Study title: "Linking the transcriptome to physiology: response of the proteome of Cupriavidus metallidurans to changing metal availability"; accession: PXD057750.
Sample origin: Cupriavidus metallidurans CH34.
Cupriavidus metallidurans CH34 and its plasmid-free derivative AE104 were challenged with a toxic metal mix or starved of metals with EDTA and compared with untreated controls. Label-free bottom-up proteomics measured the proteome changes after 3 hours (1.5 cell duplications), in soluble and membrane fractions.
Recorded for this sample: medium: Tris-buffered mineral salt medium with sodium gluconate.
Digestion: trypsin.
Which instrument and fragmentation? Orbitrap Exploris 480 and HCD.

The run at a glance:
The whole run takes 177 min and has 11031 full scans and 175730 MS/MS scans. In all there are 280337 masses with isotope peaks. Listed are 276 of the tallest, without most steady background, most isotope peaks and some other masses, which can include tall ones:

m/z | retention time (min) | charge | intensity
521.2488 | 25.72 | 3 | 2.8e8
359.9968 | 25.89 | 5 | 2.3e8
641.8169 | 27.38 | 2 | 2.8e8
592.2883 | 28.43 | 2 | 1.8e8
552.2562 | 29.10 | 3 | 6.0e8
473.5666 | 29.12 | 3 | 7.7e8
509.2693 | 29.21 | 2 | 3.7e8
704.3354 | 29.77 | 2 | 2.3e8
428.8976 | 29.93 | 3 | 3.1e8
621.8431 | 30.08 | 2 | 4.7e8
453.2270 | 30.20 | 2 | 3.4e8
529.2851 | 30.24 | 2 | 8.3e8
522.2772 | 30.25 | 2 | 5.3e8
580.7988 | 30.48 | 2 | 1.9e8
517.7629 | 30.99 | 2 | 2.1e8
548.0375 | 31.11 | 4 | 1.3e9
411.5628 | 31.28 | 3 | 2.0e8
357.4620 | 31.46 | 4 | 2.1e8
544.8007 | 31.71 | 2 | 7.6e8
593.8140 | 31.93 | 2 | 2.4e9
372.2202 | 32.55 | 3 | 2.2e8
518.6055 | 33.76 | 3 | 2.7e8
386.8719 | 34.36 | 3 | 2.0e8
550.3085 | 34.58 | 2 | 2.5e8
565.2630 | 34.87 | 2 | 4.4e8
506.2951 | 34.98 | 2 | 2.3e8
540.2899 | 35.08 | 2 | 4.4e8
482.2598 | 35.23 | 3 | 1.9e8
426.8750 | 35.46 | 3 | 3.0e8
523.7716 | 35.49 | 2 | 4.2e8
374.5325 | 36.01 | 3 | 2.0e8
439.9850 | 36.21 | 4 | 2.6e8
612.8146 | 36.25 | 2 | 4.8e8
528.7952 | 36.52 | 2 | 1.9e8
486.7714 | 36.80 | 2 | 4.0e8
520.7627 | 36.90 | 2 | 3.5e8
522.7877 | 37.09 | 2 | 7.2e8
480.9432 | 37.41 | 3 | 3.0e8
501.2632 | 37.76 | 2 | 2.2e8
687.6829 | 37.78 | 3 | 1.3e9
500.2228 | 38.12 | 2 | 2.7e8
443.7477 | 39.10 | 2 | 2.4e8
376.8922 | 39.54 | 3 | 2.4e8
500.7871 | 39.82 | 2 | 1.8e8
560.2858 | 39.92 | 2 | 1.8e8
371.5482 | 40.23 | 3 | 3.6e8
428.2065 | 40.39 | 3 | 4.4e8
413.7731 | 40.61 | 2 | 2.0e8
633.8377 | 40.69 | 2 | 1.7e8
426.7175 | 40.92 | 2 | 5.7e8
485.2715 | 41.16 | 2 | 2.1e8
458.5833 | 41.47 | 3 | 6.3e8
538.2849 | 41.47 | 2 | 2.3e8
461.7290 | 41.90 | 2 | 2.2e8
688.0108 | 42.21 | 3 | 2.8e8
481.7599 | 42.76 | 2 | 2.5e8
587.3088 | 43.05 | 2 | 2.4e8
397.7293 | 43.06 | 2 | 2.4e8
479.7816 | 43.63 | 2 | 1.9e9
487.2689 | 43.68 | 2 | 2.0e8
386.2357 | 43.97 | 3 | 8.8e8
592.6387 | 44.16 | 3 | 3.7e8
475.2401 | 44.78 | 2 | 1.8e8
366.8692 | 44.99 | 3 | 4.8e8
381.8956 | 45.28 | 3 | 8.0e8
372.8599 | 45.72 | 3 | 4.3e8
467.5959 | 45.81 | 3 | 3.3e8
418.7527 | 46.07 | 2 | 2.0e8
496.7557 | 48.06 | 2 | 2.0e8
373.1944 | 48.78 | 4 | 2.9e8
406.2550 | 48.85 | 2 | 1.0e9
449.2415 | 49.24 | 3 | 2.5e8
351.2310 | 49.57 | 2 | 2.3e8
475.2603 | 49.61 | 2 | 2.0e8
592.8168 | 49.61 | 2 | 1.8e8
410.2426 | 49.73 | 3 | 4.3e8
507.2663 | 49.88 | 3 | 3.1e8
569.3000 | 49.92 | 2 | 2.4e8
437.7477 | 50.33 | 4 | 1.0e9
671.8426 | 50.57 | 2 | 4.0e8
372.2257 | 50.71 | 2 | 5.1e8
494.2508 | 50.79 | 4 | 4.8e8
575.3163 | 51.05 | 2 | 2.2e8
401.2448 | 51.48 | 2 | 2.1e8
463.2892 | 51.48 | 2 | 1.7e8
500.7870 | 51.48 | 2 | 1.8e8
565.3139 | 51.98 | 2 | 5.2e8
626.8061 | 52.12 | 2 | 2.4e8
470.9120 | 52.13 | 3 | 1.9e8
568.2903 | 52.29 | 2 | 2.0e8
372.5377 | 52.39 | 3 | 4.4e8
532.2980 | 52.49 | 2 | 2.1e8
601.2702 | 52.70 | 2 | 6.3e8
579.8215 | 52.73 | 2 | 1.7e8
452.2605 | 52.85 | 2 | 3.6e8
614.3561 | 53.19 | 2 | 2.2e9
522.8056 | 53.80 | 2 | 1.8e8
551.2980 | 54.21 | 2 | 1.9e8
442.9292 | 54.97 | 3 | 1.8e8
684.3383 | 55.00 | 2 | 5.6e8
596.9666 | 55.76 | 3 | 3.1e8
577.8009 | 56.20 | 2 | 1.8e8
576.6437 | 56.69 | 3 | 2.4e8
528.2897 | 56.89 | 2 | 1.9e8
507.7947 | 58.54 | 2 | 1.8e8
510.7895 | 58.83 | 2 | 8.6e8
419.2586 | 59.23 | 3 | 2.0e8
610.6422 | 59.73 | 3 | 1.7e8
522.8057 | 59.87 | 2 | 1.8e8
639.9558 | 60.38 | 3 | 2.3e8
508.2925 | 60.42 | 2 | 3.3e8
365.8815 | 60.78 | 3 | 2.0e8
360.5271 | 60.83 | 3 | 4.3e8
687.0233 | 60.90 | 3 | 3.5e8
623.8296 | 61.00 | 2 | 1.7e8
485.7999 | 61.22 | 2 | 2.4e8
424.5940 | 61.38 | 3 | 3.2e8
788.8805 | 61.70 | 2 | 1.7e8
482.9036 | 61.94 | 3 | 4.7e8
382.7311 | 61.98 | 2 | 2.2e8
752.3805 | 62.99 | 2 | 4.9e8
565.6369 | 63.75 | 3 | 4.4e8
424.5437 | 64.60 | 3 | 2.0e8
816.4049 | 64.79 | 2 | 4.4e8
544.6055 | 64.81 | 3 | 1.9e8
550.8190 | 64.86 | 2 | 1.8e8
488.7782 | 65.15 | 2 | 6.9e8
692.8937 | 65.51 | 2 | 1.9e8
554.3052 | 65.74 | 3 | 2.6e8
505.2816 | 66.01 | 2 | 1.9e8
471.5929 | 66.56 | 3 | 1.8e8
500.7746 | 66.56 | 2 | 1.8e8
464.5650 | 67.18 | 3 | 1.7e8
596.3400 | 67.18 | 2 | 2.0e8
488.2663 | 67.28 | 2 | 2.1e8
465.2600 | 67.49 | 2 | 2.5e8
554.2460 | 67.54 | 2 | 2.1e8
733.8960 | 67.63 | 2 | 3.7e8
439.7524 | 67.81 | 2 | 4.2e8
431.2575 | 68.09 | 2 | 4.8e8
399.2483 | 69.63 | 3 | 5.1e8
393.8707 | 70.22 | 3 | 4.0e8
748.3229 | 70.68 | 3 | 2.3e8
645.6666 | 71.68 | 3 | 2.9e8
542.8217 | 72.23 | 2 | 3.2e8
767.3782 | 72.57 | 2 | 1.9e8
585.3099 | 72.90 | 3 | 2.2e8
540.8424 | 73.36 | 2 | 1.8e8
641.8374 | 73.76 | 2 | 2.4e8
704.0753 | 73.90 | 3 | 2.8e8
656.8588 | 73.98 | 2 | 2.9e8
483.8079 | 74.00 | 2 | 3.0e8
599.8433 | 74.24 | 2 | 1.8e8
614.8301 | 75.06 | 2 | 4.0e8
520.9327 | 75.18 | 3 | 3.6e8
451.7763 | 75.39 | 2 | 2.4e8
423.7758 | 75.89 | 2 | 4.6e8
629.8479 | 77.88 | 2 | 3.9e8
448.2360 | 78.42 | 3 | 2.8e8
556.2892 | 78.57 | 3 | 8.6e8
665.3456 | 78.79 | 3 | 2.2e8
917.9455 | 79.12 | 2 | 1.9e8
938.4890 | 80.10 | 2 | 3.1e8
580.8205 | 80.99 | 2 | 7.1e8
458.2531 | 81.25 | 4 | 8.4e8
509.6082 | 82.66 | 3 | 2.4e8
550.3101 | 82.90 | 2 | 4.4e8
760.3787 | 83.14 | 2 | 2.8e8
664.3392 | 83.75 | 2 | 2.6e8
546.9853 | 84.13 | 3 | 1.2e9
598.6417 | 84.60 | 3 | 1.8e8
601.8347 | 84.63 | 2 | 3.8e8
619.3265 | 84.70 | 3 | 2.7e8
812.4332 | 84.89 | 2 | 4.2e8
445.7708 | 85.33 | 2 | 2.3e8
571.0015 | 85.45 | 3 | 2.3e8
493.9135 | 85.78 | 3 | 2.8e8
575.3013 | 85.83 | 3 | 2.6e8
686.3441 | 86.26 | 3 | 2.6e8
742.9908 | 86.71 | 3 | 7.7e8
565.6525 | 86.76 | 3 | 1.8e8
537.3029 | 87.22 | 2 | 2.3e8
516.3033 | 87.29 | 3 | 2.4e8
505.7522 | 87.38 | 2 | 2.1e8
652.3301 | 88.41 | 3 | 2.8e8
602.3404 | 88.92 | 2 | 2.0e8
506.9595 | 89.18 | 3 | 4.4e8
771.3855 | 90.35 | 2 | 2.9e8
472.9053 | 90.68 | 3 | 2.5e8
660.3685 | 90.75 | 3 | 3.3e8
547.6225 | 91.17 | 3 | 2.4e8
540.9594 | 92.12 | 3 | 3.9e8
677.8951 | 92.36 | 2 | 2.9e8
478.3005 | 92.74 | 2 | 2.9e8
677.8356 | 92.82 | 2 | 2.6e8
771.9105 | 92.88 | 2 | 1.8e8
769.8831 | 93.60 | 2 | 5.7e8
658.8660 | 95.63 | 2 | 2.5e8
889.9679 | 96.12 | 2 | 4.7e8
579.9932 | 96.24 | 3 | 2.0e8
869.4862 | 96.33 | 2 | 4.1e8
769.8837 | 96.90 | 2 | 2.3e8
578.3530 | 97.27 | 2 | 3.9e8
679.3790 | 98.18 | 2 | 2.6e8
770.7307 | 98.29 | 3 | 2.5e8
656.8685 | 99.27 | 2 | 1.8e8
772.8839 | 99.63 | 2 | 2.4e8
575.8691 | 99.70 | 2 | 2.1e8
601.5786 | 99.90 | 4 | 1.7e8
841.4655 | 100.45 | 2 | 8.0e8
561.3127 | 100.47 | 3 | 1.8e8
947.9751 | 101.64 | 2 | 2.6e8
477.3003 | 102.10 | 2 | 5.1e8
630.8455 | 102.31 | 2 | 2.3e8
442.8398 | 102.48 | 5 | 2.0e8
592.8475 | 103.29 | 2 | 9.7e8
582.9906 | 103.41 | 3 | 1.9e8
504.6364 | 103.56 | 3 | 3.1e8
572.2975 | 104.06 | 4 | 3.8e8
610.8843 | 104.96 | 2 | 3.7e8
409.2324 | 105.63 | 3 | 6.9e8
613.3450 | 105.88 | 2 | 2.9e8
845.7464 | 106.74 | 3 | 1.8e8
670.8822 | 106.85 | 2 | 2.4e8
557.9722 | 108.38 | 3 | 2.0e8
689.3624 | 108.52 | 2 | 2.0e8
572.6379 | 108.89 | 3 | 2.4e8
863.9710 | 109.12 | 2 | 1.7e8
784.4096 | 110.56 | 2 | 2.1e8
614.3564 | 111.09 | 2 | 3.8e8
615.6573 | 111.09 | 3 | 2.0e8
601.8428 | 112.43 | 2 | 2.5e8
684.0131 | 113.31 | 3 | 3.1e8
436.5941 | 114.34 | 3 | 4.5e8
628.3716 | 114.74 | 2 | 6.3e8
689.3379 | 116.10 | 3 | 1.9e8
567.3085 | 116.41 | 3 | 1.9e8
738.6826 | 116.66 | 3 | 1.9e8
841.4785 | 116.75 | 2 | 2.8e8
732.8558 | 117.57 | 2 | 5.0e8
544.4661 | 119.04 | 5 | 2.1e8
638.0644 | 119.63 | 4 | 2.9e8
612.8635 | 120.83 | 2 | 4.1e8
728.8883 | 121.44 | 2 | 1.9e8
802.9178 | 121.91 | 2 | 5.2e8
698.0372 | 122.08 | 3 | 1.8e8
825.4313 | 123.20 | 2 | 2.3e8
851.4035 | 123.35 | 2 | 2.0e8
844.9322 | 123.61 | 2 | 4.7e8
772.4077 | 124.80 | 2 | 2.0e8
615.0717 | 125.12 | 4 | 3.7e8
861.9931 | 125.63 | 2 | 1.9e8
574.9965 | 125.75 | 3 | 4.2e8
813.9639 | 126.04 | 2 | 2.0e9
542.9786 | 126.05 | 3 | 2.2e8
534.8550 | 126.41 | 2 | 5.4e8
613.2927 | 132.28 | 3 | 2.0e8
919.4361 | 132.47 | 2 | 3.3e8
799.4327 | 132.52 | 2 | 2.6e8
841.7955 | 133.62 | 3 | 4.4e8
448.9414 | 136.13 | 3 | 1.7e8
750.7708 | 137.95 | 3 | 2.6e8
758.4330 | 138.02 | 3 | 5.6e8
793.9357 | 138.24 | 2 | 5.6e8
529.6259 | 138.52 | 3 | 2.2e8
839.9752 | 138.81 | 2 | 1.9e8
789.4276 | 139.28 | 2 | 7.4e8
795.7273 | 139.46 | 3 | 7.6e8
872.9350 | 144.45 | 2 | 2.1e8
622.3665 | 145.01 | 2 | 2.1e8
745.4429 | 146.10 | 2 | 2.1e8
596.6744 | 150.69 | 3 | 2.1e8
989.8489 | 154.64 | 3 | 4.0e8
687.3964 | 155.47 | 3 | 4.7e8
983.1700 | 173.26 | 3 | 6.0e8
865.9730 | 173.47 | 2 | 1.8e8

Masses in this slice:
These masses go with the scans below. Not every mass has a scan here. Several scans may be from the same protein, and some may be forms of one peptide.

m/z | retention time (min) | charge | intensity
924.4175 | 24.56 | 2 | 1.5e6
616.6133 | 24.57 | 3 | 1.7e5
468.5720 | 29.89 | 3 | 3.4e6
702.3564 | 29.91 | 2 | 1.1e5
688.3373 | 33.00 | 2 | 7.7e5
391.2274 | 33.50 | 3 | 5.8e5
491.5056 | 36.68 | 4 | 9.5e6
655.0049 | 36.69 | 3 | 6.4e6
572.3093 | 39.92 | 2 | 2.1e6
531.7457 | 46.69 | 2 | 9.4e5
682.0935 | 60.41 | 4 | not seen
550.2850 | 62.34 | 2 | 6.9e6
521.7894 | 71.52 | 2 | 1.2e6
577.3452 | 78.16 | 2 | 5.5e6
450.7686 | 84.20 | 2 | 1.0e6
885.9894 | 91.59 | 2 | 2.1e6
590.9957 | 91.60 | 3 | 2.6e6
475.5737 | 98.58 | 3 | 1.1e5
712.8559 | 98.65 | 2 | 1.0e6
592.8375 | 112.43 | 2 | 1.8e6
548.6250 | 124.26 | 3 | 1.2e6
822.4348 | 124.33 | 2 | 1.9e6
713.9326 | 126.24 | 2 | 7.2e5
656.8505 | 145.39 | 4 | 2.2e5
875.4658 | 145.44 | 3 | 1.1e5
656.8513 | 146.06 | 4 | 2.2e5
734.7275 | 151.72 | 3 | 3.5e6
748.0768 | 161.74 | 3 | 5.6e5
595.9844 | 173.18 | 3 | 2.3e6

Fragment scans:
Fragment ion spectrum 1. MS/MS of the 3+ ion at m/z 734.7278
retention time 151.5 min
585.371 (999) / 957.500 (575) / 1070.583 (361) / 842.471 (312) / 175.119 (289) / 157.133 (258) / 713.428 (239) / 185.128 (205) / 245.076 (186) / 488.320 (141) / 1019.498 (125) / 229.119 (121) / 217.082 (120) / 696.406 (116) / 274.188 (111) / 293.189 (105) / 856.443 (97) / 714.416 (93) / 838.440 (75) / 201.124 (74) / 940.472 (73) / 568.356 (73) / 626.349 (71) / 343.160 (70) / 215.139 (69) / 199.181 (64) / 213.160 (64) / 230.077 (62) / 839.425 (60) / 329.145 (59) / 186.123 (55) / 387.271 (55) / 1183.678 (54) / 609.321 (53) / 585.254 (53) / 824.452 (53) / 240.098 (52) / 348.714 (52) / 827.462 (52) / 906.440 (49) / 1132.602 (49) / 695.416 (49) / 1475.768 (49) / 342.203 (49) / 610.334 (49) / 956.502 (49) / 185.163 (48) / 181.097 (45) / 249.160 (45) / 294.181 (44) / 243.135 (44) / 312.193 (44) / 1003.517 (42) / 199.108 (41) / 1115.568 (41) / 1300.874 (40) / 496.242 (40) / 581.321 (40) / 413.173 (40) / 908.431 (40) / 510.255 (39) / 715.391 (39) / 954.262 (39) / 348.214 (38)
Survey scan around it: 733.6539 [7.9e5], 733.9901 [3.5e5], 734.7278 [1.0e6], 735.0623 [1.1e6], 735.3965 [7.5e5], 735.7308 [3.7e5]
Peak identities:
175.119 y1
274.188 y2
387.271 y3
488.320 y4
585.371 y5
293.189 y5 2+
713.428 y6
842.471 y7
957.500 y8
1070.583 y9
1183.678 y10
1475.768 y12
838.440 y14 2+
185.128 b2
626.349 b6
856.443 b8
1019.498 b9
695.416 y6-H2O
696.406 y6-NH3
348.214 y6-H2O 2+
940.472 y8-NH3
510.255 b5-NH3
609.321 b6-NH3
1115.568 b10-NH3
157.133 a2
181.097 int(PT-H2O)
185.163 int(LV-CO)
199.108 int(PT)
201.124 int(VT)
213.160 int(LV)
215.139 int(TL)
217.082 int(DE-CO)
229.119 int(LD)
230.077 int(DN)
245.076 int(DE)
294.181 int(PTL-H2O)
312.193 int(PTL)
329.145 int(DNV)
342.203 int(LLD)
343.160 int(LDN)
Top hit: ALLDNVTEYLLDEQPTLVR (prob. 0.99)
From: Ubiquinone biosynthesis accessory factor UbiJ (ubiJ, Q1LRG7)

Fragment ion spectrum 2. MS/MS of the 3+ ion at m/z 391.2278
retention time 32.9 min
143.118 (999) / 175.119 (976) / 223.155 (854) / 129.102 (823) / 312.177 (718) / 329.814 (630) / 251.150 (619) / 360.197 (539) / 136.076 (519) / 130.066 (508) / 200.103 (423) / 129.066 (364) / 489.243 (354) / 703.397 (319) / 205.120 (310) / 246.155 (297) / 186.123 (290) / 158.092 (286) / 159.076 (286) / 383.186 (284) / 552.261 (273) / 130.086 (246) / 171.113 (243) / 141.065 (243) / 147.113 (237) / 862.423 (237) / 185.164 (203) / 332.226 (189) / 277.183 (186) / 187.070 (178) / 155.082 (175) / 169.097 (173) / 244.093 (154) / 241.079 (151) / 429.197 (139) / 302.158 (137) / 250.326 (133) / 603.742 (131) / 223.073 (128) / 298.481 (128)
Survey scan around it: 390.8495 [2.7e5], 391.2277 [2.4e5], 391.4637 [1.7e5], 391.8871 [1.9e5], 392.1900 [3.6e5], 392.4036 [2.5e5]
Peak identities: none made
Top hit: no confident match

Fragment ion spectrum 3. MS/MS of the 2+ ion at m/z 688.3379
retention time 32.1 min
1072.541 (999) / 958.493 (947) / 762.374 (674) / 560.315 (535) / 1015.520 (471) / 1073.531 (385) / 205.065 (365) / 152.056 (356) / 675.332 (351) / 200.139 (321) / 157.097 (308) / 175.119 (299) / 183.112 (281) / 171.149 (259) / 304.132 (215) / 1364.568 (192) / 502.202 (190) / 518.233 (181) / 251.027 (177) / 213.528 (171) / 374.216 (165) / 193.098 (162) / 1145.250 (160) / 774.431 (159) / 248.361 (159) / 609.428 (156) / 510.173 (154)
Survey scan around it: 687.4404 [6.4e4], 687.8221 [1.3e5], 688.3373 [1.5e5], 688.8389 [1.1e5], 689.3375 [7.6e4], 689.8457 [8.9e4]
Peak identities:
175.119 y1
374.216 y3
560.315 y5
675.332 y6
762.374 y7
958.493 y9
1015.520 y10
1072.541 y11
157.097 b2
304.132 b3
205.065 int(M(+15.99)G)
Top hit: GVM(+15.99)GGPVSDSVAQR (prob. 0.99)
From: Ubiquinone biosynthesis accessory factor UbiJ (ubiJ, Q1LRG7)

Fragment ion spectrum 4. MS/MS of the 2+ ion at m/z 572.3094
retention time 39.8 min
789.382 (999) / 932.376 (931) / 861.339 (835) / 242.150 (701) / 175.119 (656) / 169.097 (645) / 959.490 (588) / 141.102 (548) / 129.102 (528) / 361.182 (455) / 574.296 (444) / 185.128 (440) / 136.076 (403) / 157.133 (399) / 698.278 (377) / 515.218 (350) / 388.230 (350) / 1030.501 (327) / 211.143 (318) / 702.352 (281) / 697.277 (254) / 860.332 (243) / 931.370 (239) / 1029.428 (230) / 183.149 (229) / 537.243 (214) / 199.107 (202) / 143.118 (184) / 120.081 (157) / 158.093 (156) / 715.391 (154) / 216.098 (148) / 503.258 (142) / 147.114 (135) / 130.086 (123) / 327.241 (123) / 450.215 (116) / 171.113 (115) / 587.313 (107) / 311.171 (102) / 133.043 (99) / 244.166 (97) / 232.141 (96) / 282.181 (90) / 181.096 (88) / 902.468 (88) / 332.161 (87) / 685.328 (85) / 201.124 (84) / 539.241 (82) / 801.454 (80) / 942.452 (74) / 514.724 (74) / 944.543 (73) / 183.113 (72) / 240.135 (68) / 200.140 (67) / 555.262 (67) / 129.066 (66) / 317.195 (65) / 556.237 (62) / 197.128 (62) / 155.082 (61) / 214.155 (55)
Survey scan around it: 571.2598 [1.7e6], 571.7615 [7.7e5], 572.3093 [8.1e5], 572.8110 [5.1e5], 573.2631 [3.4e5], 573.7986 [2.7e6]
Peak identities:
175.119 y1
317.195 y3
388.230 y4
503.258 y5
574.296 y6
702.352 y7
789.382 y8
902.468 y9
959.490 y10
185.128 b2
242.150 b3
158.093 y1-NH3
685.328 y7-NH3
157.133 a2
214.155 a3
Top hit: IAGLSQADAAAR (prob. 0.99)
From: Transcriptional regulator (XRE family) (Rmet_5270, Q1LCJ7)
Likely co-fragmented peptide: LPAYC(+57.02)SSMGR, 2+, precursor 571.26. Ions: b2 211.143, y2 232.141, b3 282.181, y4 450.215, y5 537.243, y6 697.277, y8 931.370

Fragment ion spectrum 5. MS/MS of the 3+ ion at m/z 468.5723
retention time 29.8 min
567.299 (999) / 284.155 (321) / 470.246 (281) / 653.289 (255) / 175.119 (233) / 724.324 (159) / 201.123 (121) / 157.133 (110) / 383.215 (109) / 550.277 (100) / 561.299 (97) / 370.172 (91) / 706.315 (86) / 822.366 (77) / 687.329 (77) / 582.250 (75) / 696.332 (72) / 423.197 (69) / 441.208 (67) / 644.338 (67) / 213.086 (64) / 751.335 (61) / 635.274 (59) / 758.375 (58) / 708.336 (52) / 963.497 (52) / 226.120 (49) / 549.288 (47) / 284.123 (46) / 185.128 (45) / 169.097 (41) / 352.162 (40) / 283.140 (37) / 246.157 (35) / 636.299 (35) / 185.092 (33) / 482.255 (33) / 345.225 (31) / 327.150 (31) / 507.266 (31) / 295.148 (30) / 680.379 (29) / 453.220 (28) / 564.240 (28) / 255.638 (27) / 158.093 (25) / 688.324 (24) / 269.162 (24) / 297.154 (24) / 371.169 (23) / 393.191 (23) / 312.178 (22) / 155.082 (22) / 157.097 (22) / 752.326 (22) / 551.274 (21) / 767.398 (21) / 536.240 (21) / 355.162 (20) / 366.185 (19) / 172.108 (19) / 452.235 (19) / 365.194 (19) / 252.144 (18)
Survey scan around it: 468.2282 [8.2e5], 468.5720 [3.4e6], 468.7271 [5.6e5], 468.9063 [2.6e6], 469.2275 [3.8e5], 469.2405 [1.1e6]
Peak identities:
175.119 y1
312.178 y2
383.215 y3
470.246 y4
567.299 y5
284.155 y5 2+
680.379 y6
963.497 y9
482.255 y9 2+
169.097 b2
226.120 b3
297.154 b4
441.208 b6
653.289 b8
724.324 b9
158.093 y1-NH3
295.148 y2-NH3
366.185 y3-NH3
452.235 y4-H2O
453.220 y4-NH3
549.288 y5-H2O
550.277 y5-NH3
423.197 b6-H2O
635.274 b8-H2O
706.315 b9-H2O
269.162 a4
696.332 a9
155.082 int(PG)
157.097 int(SP-CO)
157.133 int(AL-CO)
185.092 int(SP)
185.128 int(AL)
213.086 int(PD)
283.140 int(PGAG)
284.123 int(PDA)
370.172 int(PGAGS)
Top hit: APGAGSPDALPSAHR (prob. 0.98)
From: Ubiquinone biosynthesis accessory factor UbiJ (ubiJ, Q1LRG7)

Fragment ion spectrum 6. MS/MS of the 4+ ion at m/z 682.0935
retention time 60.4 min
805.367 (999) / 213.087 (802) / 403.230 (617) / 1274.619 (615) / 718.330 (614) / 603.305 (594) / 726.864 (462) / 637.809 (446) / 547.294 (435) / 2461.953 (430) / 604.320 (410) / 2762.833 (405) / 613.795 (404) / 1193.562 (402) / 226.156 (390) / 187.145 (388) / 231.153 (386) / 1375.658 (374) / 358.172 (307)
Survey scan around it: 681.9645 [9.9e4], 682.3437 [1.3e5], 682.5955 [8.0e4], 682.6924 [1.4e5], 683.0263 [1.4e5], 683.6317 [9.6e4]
Peak identities:
403.230 y3
603.305 y5
718.330 y6
805.367 y7
1274.619 y12
637.809 y12 2+
613.795 b11 2+
213.087 int(PD)
Top hit: ALDDKPDDKLDPKPGTTLSDAEIDR (prob. 0.90)
From: Transcriptional regulator (XRE family) (Rmet_5270, Q1LCJ7)

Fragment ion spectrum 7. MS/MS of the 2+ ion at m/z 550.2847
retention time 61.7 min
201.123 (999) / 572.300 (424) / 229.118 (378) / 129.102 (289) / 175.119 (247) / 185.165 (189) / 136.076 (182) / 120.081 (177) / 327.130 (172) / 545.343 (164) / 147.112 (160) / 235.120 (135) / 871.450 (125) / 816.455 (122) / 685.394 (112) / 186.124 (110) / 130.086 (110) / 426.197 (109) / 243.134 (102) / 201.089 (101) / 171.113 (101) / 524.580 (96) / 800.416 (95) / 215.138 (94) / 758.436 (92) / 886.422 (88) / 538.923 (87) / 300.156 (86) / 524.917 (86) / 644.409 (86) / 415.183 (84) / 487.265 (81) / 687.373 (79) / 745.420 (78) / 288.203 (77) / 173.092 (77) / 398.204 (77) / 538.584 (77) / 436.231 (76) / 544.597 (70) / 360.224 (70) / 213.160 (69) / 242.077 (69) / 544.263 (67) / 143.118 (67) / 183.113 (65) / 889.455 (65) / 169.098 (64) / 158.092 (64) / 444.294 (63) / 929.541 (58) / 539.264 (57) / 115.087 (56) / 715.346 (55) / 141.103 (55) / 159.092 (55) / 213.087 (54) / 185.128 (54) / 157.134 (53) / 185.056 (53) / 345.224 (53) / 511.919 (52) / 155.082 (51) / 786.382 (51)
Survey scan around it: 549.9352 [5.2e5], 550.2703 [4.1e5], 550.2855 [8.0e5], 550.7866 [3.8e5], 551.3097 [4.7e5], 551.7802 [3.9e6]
Peak identities:
147.112 y1
360.224 y3
572.300 y5
685.394 y6
800.416 y7
871.450 y8
436.231 y8 2+
229.118 b2
300.156 b3
415.183 b4
129.102 y1-H2O
130.086 y1-NH3
201.123 a2
327.130 int(PDN)
426.197 int(PDNV)
Top hit: DLADIPDNVK (prob. 0.99)
From: Lon protease (lon, Q1LM64)

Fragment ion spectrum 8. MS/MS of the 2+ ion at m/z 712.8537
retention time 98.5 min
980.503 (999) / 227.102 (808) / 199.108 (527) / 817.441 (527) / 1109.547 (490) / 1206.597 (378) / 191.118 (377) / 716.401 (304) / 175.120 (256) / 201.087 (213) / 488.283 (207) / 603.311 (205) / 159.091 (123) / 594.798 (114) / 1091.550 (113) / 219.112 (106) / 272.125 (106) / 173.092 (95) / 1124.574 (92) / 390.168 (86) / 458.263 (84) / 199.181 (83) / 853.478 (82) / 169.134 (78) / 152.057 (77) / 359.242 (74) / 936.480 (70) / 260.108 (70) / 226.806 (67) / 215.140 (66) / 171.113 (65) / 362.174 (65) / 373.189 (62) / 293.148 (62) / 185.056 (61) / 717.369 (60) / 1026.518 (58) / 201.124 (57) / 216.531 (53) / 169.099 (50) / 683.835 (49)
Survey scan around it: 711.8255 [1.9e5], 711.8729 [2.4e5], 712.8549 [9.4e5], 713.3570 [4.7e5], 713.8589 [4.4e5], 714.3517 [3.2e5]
Peak identities:
175.120 y1
359.242 y3
488.283 y4
603.311 y5
716.401 y6
817.441 y7
980.503 y8
1109.547 y9
1206.597 y10
219.112 b2
1091.550 y9-H2O
594.798 y10-H2O 2+
191.118 a2
199.108 int(PE-CO)
215.140 int(TI)
227.102 int(PE)
390.168 int(PEY)
Top hit: AFPEYTIDELAR (prob. 0.99)
From: Transcriptional regulator, MerR-family (Rmet_3602, Q1LHA2)

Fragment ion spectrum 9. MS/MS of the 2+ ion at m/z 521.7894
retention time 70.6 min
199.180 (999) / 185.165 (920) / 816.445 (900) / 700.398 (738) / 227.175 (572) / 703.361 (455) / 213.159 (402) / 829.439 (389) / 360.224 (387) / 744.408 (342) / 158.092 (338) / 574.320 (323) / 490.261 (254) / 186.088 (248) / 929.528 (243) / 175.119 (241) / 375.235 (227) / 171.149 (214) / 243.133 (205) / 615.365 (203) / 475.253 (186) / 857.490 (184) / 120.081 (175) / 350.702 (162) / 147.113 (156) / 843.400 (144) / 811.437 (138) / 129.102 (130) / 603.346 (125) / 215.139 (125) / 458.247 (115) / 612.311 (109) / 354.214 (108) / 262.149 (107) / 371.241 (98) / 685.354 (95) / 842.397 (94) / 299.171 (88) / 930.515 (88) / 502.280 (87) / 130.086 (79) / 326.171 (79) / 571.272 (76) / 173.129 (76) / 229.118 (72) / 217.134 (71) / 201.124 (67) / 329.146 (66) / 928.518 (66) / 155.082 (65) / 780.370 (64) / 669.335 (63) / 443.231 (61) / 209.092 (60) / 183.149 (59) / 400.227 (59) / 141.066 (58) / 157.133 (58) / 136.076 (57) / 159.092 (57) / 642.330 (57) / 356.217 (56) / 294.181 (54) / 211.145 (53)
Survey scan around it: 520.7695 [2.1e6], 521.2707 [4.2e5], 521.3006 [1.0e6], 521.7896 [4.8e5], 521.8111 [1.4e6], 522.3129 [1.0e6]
Peak identities:
175.119 y1
371.241 y3
502.280 y4
615.365 y5
744.408 y6
857.490 y7
186.088 b2
299.171 b3
354.214 y3-NH3
243.133 y4-NH3 2+
158.092 a2
Top hit: NAIEIMPVR (prob. 0.99)
From: Lon protease (lon, Q1LM64)
Likely co-fragmented peptide: ILLEVDGGVK, 2+, precursor 521.81. Ions: y1 147.113, b2 227.175, y4 360.224, y5 475.253, y6 574.320, y7 703.361, y8 816.445, y9 929.528

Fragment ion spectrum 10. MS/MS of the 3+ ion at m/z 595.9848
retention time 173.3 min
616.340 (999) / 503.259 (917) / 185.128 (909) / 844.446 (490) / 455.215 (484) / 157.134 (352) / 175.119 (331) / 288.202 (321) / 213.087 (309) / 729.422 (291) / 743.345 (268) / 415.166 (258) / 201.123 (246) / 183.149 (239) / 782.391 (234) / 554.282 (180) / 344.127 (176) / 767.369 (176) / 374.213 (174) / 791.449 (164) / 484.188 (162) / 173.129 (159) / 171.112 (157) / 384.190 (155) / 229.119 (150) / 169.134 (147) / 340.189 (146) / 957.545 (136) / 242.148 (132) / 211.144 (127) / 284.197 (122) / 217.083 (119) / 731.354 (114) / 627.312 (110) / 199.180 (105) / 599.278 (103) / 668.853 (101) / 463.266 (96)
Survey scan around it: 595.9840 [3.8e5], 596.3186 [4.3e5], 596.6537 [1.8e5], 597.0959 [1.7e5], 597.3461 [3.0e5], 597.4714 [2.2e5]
Peak identities:
175.119 y1
374.213 y3
503.259 y4
616.340 y5
729.422 y6
844.446 y7
957.545 y8
455.215 int(PLED)
554.282 int(PLEDV)
Top hit: AGFPLEDVLDIIEQAR (prob. 0.90)
From: Transcriptional regulator, MerR-family (Rmet_3602, Q1LHA2)

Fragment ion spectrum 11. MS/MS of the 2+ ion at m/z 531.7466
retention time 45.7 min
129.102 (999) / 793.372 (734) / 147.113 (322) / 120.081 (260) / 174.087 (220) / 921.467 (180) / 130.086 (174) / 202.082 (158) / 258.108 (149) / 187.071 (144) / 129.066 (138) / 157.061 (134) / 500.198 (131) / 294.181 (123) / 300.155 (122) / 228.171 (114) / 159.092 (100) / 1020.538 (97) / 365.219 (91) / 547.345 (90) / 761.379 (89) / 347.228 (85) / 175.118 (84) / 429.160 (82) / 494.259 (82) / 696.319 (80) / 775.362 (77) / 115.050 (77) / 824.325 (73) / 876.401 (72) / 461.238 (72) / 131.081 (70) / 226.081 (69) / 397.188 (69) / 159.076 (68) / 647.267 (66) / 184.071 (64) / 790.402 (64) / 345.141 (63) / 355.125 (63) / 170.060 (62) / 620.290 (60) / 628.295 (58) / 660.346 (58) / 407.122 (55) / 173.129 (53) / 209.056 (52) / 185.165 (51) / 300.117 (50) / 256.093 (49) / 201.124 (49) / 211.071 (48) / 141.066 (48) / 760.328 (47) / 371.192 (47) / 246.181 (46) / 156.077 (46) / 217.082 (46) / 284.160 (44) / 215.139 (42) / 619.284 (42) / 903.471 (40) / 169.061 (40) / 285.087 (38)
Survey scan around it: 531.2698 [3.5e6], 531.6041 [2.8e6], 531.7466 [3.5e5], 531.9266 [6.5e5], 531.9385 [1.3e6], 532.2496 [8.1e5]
Peak identities:
175.118 y1
761.379 y7
876.401 y8
159.092 immonium W
Top hit: WDAAEDLSR (prob. 0.90)
From: Ubiquinone biosynthesis accessory factor UbiJ (ubiJ, Q1LRG7)

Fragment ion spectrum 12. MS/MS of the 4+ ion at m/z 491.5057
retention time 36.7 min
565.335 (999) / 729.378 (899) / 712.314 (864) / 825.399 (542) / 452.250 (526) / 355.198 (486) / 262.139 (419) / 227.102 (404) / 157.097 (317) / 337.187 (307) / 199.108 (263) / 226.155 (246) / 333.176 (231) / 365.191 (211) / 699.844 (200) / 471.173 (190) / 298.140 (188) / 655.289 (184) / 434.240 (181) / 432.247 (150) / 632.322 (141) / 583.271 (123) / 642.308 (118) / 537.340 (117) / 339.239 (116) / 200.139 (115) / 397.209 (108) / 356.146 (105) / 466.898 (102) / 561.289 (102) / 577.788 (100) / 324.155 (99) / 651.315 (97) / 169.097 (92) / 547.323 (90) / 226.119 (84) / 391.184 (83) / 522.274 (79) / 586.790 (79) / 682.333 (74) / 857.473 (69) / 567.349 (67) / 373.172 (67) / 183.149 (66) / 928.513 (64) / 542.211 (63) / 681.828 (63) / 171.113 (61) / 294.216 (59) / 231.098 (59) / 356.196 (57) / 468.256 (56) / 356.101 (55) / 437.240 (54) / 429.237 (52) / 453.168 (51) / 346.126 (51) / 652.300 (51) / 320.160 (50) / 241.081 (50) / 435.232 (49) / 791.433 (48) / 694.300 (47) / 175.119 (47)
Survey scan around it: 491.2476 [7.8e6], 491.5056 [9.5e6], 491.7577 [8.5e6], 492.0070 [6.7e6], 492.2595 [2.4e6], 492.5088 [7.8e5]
Peak identities:
262.139 y2
333.176 y3
432.247 y4
561.289 y5
632.322 y6
729.378 y7
365.191 y7 2+
857.473 y8
429.237 y8 2+
928.513 y9
522.274 y10 2+
586.790 y11 2+
651.315 y12 2+
699.844 y13 2+
466.898 y13 3+
226.155 b2
355.198 b3
452.250 b4
565.335 b5
791.433 b7
577.788 y11-H2O 2+
642.308 y12-H2O 2+
337.187 b3-H2O
169.097 b3-H2O 2+
434.240 b4-H2O
435.232 b4-NH3
547.323 b5-H2O
537.340 a5
171.113 int(VA)
199.108 int(PE-CO)
200.139 int(AK)
227.102 int(PE)
298.140 int(PAE)
324.155 int(PEP)
356.146 int(PEE)
397.209 int(PAEV)
437.240 int(PEPL)
471.173 int(PEED)
542.211 int(PEEDA)
583.271 int(PAEVAD)
Top hit: KPEPLPEEDAKPAEVADK (prob. 0.99)
From: Lon protease (lon, Q1LM64)

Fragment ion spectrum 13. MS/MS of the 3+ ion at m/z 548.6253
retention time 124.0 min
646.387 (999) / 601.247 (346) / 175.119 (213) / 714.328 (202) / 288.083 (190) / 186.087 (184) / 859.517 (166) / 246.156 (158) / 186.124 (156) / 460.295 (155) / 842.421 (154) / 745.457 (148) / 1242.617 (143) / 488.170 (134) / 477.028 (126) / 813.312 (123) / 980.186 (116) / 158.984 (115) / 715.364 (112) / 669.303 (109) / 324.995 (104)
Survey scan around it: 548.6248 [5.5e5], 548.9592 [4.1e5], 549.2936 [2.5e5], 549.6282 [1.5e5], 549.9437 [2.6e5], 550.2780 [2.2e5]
Peak identities:
175.119 y1
246.156 y2
646.387 y6
745.457 y7
601.247 b6
714.328 b7
186.087 int(AN)
288.083 int(DGD)
Top hit: IDGDAELANVVSTLAR (prob. 0.90)
From: Ubiquinone biosynthesis accessory factor UbiJ (ubiJ, Q1LRG7)

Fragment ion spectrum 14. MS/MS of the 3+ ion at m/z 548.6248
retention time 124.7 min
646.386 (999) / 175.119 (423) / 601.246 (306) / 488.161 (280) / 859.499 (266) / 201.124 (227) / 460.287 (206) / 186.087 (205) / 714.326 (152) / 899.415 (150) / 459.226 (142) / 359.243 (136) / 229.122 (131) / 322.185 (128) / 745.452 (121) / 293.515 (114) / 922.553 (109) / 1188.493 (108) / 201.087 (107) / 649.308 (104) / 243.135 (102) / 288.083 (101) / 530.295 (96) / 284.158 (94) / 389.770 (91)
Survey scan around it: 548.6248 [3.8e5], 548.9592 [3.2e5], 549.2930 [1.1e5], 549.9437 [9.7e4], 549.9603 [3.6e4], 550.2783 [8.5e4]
The same precursor as scan 13. Shared peaks include that scan's b6, b7, y1, y6 and y7.
Peak identities:
175.119 y1
359.243 y3
460.287 y4
646.386 y6
745.452 y7
859.499 y8
229.122 b2
601.246 b6
714.326 b7
899.415 b9
530.295 y5-NH3
201.124 a2
186.087 int(AN)
201.087 int(AE)
243.135 int(EL)
288.083 int(DGD)
Top hit: IDGDAELANVVSTLAR (prob. 0.99)
From: Ubiquinone biosynthesis accessory factor UbiJ (ubiJ, Q1LRG7)

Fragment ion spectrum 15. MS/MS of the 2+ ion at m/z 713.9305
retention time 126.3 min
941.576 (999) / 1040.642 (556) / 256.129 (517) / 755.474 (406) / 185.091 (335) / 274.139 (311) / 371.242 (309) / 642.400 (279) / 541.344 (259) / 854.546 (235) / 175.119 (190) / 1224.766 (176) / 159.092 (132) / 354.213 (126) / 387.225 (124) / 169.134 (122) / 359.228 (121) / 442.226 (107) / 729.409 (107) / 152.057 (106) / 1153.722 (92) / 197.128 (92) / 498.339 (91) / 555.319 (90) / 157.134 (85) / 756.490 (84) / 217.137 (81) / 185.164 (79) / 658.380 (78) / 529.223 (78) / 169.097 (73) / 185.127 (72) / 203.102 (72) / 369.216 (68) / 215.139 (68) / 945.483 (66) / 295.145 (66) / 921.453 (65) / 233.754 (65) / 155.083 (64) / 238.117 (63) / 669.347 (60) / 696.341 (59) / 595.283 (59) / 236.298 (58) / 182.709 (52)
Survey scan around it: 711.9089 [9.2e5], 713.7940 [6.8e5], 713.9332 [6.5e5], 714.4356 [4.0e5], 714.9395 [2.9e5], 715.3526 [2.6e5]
Peak identities:
175.119 y1
371.242 y3
541.344 y5
642.400 y6
755.474 y7
854.546 y8
941.576 y9
1040.642 y10
1153.722 y11
1224.766 y12
203.102 b2
274.139 b3
387.225 b4
354.213 y3-NH3
185.091 b2-H2O
256.129 b3-H2O
369.216 b4-H2O
555.319 b6-H2O
359.228 a4
157.134 int(AL-CO)
169.134 int(PV-CO)
185.127 int(AL)
197.128 int(PV)
215.139 int(LT)
Top hit: TTALVSVLTGIPVR (prob. 0.90)
From: Lon protease (lon, Q1LM64)

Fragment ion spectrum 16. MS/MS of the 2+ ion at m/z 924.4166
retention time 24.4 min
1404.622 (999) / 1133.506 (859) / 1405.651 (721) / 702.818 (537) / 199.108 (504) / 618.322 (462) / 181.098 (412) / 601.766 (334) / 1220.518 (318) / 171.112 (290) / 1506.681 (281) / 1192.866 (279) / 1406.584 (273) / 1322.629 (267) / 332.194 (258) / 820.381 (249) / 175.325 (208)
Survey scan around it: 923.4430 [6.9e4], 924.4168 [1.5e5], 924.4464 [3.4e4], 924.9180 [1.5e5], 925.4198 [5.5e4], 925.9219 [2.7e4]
Peak identities:
332.194 y4
618.322 y7
820.381 y9
1133.506 y12
1404.622 y15
702.818 y15 2+
601.766 y13-H2O 2+
171.112 int(TP-CO)
181.098 int(TP-H2O)
199.108 int(TP)
Top hit: SGTPTPSSPTDSDSAQAGGK (prob. 0.90)
From: Transcriptional regulator, MerR-family (Rmet_3602, Q1LHA2)

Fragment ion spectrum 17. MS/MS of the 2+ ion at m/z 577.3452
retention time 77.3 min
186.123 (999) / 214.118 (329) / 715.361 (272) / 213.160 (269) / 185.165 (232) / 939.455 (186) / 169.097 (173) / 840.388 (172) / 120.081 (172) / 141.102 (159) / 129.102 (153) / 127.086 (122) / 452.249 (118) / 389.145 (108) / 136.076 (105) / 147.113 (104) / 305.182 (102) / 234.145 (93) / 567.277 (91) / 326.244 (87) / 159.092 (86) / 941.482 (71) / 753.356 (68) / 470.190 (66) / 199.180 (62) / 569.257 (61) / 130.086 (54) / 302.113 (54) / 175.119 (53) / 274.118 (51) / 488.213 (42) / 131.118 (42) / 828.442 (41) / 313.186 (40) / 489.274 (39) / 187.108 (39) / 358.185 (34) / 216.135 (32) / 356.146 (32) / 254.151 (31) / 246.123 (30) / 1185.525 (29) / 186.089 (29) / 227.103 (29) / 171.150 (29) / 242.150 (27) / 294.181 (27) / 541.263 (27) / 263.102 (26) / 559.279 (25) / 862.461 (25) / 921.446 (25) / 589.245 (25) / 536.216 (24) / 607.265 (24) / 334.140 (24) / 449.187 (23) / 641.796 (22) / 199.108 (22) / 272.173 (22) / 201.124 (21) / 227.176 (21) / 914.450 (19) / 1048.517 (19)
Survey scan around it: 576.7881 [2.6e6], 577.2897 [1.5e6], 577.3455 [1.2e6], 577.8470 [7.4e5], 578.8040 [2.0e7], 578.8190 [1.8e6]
Peak identities:
147.113 y1
715.361 y6
358.185 y6 2+
828.442 y7
213.160 b2
326.244 b3
129.102 y1-H2O
130.086 y1-NH3
185.165 a2
356.146 int(PEE)
470.190 int(PEEN)
569.257 int(PEENV)
Top hit: LVLIPEENVK (prob. 0.99)
From: Lon protease (lon, Q1LM64)

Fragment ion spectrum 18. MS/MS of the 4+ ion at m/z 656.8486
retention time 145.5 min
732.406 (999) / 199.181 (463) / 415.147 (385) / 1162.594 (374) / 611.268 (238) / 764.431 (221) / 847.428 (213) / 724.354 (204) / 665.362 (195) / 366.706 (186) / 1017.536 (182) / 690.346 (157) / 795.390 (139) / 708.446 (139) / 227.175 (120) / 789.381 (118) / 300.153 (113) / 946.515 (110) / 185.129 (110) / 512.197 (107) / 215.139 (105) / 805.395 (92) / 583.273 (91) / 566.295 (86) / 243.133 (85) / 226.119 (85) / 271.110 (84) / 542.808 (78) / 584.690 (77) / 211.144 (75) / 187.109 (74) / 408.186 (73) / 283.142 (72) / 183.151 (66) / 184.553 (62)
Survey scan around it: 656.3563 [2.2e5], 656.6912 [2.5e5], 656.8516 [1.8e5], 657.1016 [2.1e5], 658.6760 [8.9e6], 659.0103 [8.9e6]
Peak identities:
805.395 y6
1162.594 y9
789.381 y13 2+
215.139 b2
566.295 b5
665.362 b6
764.431 b7
Top hit: ITVHDVVVAIDGDKPLFDC(+57.02)LEIR (prob. 0.90)
From: Transcriptional regulator, BadM/Rrf2 family (Rmet_4312, Q1LF99)

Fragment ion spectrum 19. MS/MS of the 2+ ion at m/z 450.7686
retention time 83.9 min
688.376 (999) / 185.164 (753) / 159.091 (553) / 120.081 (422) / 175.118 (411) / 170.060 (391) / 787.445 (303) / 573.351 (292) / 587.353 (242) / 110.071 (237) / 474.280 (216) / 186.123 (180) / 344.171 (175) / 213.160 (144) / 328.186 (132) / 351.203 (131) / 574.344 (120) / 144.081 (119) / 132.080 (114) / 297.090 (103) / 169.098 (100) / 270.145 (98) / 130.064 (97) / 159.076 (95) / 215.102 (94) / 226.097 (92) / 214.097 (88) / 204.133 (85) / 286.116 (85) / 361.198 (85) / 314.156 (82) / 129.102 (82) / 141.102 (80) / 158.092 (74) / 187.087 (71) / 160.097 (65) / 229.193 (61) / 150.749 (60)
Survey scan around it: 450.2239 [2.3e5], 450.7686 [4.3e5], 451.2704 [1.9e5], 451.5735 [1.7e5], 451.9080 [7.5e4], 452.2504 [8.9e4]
Peak identities:
175.118 y1
361.198 y2
474.280 y3
573.351 y4
688.376 y5
787.445 y6
213.160 b2
328.186 b3
158.092 y1-NH3
344.171 y2-NH3
185.164 a2
215.102 int(VD)
159.091 immonium W
Top hit: IVDVLWR (prob. 0.99)
From: Transcriptional regulator, MerR-family (Rmet_3602, Q1LHA2)

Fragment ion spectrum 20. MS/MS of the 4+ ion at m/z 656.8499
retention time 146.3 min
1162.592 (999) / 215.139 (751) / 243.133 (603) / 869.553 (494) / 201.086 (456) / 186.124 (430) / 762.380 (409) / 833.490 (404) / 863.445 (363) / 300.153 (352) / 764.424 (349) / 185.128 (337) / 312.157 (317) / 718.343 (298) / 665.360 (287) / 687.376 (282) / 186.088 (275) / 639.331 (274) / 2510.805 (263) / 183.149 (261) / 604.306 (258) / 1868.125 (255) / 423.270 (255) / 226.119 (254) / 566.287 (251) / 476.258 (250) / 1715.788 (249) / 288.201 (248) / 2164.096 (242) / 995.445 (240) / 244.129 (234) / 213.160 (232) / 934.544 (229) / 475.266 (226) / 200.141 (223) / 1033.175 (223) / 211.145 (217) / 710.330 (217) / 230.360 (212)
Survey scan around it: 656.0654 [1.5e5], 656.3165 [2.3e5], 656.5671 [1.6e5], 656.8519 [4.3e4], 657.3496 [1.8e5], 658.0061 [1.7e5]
The same precursor as scan 18. The peaks in common include scan 18's b2, b5, b6, b7 and y9.
Peak identities:
288.201 y2
1162.592 y9
215.139 b2
566.287 b5
665.360 b6
764.424 b7
934.544 b9
300.153 int(AID)
Top hit: ITVHDVVVAIDGDKPLFDC(+57.02)LEIR (prob. 0.90)
From: Transcriptional regulator, BadM/Rrf2 family (Rmet_4312, Q1LF99)

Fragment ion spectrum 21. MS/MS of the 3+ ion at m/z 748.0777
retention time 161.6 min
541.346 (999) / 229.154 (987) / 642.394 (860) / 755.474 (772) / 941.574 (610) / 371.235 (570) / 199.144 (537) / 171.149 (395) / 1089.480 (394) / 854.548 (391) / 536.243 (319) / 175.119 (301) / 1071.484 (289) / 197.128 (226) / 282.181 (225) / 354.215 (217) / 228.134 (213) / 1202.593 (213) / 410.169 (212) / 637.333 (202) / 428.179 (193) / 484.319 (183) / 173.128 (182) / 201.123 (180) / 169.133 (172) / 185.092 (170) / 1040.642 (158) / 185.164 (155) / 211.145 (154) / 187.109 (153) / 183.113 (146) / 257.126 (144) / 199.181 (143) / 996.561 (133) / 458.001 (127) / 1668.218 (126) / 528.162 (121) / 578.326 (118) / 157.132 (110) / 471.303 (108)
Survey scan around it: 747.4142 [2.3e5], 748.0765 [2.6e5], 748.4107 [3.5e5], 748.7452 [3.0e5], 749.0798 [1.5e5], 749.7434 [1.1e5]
Against scan 15, the neutral mass is about 815.36 Da heavier. Shared peaks include scan 15's y1, y3, y5, y6, y7, y8, y9 and y10. Shifted by that mass: that scan's b3 to 1089.480 (b12 here), b4 to 1202.593 (b13 here).
Peak identities:
175.119 y1
371.235 y3
484.319 y4
541.346 y5
642.394 y6
755.474 y7
854.548 y8
941.574 y9
1040.642 y10
428.179 b5
1089.480 b12
1202.593 b13
354.215 y3-NH3
410.169 b5-H2O
1071.484 b12-H2O
169.133 int(PV-CO)
185.092 int(PS)
197.128 int(PV)
211.145 int(IP)
Top hit: DGPSAGIAM(+15.99)TTALVSVLTGIPVR (prob. 0.99)
From: Lon protease (lon, Q1LM64)

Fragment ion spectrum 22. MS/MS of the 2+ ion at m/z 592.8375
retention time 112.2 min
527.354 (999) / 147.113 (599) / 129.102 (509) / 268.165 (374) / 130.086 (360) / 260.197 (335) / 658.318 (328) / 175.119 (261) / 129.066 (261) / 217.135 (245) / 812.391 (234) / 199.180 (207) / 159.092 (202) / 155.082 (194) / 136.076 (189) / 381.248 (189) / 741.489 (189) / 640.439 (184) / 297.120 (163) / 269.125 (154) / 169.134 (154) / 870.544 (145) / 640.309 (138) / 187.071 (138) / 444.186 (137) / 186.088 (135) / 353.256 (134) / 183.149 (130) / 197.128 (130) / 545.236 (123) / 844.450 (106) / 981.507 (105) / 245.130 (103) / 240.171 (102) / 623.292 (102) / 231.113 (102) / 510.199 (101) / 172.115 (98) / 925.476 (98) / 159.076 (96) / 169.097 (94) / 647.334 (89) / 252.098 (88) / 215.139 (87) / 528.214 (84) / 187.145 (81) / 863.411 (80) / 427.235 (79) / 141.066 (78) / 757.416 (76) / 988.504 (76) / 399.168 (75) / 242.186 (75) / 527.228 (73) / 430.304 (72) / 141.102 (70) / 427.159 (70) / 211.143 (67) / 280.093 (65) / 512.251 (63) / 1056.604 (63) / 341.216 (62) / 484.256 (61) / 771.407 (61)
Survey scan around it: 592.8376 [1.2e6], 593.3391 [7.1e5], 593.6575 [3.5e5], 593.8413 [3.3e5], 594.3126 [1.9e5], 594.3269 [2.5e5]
Peak identities: none made
Top hit: no confident match

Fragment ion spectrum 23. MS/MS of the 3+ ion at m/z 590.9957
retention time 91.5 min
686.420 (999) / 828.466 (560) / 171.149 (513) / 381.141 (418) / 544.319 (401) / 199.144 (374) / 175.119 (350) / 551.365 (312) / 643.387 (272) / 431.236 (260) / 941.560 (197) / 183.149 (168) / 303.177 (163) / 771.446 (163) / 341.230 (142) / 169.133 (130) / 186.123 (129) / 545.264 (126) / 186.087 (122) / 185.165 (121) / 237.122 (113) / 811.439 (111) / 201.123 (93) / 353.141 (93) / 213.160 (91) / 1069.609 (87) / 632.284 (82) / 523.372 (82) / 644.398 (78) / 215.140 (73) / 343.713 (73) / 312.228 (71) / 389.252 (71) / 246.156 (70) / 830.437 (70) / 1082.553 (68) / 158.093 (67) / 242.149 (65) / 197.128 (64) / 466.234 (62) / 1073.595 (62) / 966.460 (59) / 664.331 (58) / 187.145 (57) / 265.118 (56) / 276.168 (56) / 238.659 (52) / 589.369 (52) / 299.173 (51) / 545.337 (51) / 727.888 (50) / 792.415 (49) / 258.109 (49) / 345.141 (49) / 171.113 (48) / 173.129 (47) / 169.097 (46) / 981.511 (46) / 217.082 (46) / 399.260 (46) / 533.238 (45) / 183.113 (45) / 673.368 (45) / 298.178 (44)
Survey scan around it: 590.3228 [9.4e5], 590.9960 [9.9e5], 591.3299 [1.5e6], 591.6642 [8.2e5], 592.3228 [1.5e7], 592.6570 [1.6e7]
Peak identities:
175.119 y1
246.156 y2
303.177 y3
431.236 y4
544.319 y5
643.387 y6
771.446 y7
828.466 y8
941.560 y9
1069.609 y10
199.144 b2
312.228 b3
399.260 b4
158.093 y1-NH3
811.439 y8-NH3
171.149 a2
171.113 int(LG)
173.129 int(IS-CO)
183.113 int(IS-H2O)
185.165 int(VI-CO)
186.087 int(GQ)
201.123 int(IS)
213.160 int(VI)
217.082 int(SE)
242.149 int(QL)
258.109 int(EQ)
299.173 int(QLG)
345.141 int(SEQ)
Top hit: VVISSSEQLGQVLQGAR (prob. 0.99)
From: Transcriptional regulator (XRE family) (Rmet_5270, Q1LCJ7)
Likely co-fragmented peptide: RALPLPVSAPFHSSLLKPASDR, 4+, precursor 590.59. Ions: b3 341.230, y5 545.264, b5 551.365, y10 1073.595

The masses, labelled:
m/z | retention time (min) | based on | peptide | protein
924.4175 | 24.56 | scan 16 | SGTPTPSSPTDSDSAQAGGK | Transcriptional regulator, MerR-family (Q1LHA2)
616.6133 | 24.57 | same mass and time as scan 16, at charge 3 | SGTPTPSSPTDSDSAQAGGK | Transcriptional regulator, MerR-family (Q1LHA2)
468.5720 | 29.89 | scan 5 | APGAGSPDALPSAHR | ubiJ
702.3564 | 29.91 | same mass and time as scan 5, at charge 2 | APGAGSPDALPSAHR | ubiJ
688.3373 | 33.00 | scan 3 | GVM(+15.99)GGPVSDSVAQR | ubiJ
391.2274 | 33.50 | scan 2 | unknown | -
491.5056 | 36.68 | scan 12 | KPEPLPEEDAKPAEVADK | lon
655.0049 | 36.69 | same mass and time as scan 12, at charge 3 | KPEPLPEEDAKPAEVADK | lon
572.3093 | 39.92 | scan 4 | IAGLSQADAAAR | Transcriptional regulator (XRE family) (Q1LCJ7)
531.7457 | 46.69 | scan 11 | WDAAEDLSR | ubiJ
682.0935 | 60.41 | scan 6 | ALDDKPDDKLDPKPGTTLSDAEIDR | Transcriptional regulator (XRE family) (Q1LCJ7)
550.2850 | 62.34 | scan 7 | DLADIPDNVK | lon
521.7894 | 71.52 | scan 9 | NAIEIMPVR | lon
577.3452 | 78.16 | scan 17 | LVLIPEENVK | lon
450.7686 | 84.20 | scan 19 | IVDVLWR | Transcriptional regulator, MerR-family (Q1LHA2)
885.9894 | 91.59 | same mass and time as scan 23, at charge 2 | VVISSSEQLGQVLQGAR | Transcriptional regulator (XRE family) (Q1LCJ7)
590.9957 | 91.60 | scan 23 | VVISSSEQLGQVLQGAR | Transcriptional regulator (XRE family) (Q1LCJ7)
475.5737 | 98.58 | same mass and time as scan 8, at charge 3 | AFPEYTIDELAR | Transcriptional regulator, MerR-family (Q1LHA2)
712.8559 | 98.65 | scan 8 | AFPEYTIDELAR | Transcriptional regulator, MerR-family (Q1LHA2)
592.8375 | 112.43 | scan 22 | unknown | -
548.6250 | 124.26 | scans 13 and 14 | IDGDAELANVVSTLAR | ubiJ
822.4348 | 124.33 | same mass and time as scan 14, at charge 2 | IDGDAELANVVSTLAR | ubiJ
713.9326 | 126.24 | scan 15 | TTALVSVLTGIPVR | lon
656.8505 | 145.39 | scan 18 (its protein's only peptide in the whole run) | ITVHDVVVAIDGDKPLFDC(+57.02)LEIR | Transcriptional regulator, BadM/Rrf2 family (Q1LF99) (rests on one peptide)
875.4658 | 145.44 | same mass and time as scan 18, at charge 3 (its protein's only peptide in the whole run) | ITVHDVVVAIDGDKPLFDC(+57.02)LEIR | Transcriptional regulator, BadM/Rrf2 family (Q1LF99) (rests on one peptide)
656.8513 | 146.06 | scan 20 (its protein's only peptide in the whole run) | ITVHDVVVAIDGDKPLFDC(+57.02)LEIR | Transcriptional regulator, BadM/Rrf2 family (Q1LF99) (rests on one peptide)
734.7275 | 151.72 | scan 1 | ALLDNVTEYLLDEQPTLVR | ubiJ
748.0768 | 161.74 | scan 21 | DGPSAGIAM(+15.99)TTALVSVLTGIPVR | lon
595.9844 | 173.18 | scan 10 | AGFPLEDVLDIIEQAR | Transcriptional regulator, MerR-family (Q1LHA2)

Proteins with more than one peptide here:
- Scans 1, 3, 5, 11, 13 and 14: 5 peptides of Ubiquinone biosynthesis accessory factor UbiJ (ubiJ, Q1LRG7). These scans cover residues 98-113, 117-125, 129-142, 160-178 and 209-223 of its 223 residues.
- Scans 4, 6 and 23: 3 peptides of Transcriptional regulator (XRE family) (Rmet_5270, Q1LCJ7). These scans cover residues 5-21, 23-34 and 74-98 of its 101 residues.
- Scans 7, 9, 12, 15, 17 and 21: 6 peptides of Lon protease (lon, Q1LM64). These scans cover residues 678-700, 735-763 and 776-793 of its 803 residues.
- Scans 8, 10, 16 and 19: 4 peptides of Transcriptional regulator, MerR-family (Rmet_3602, Q1LHA2). These scans cover residues 21-52, 192-207 and 242-248 of its 293 residues.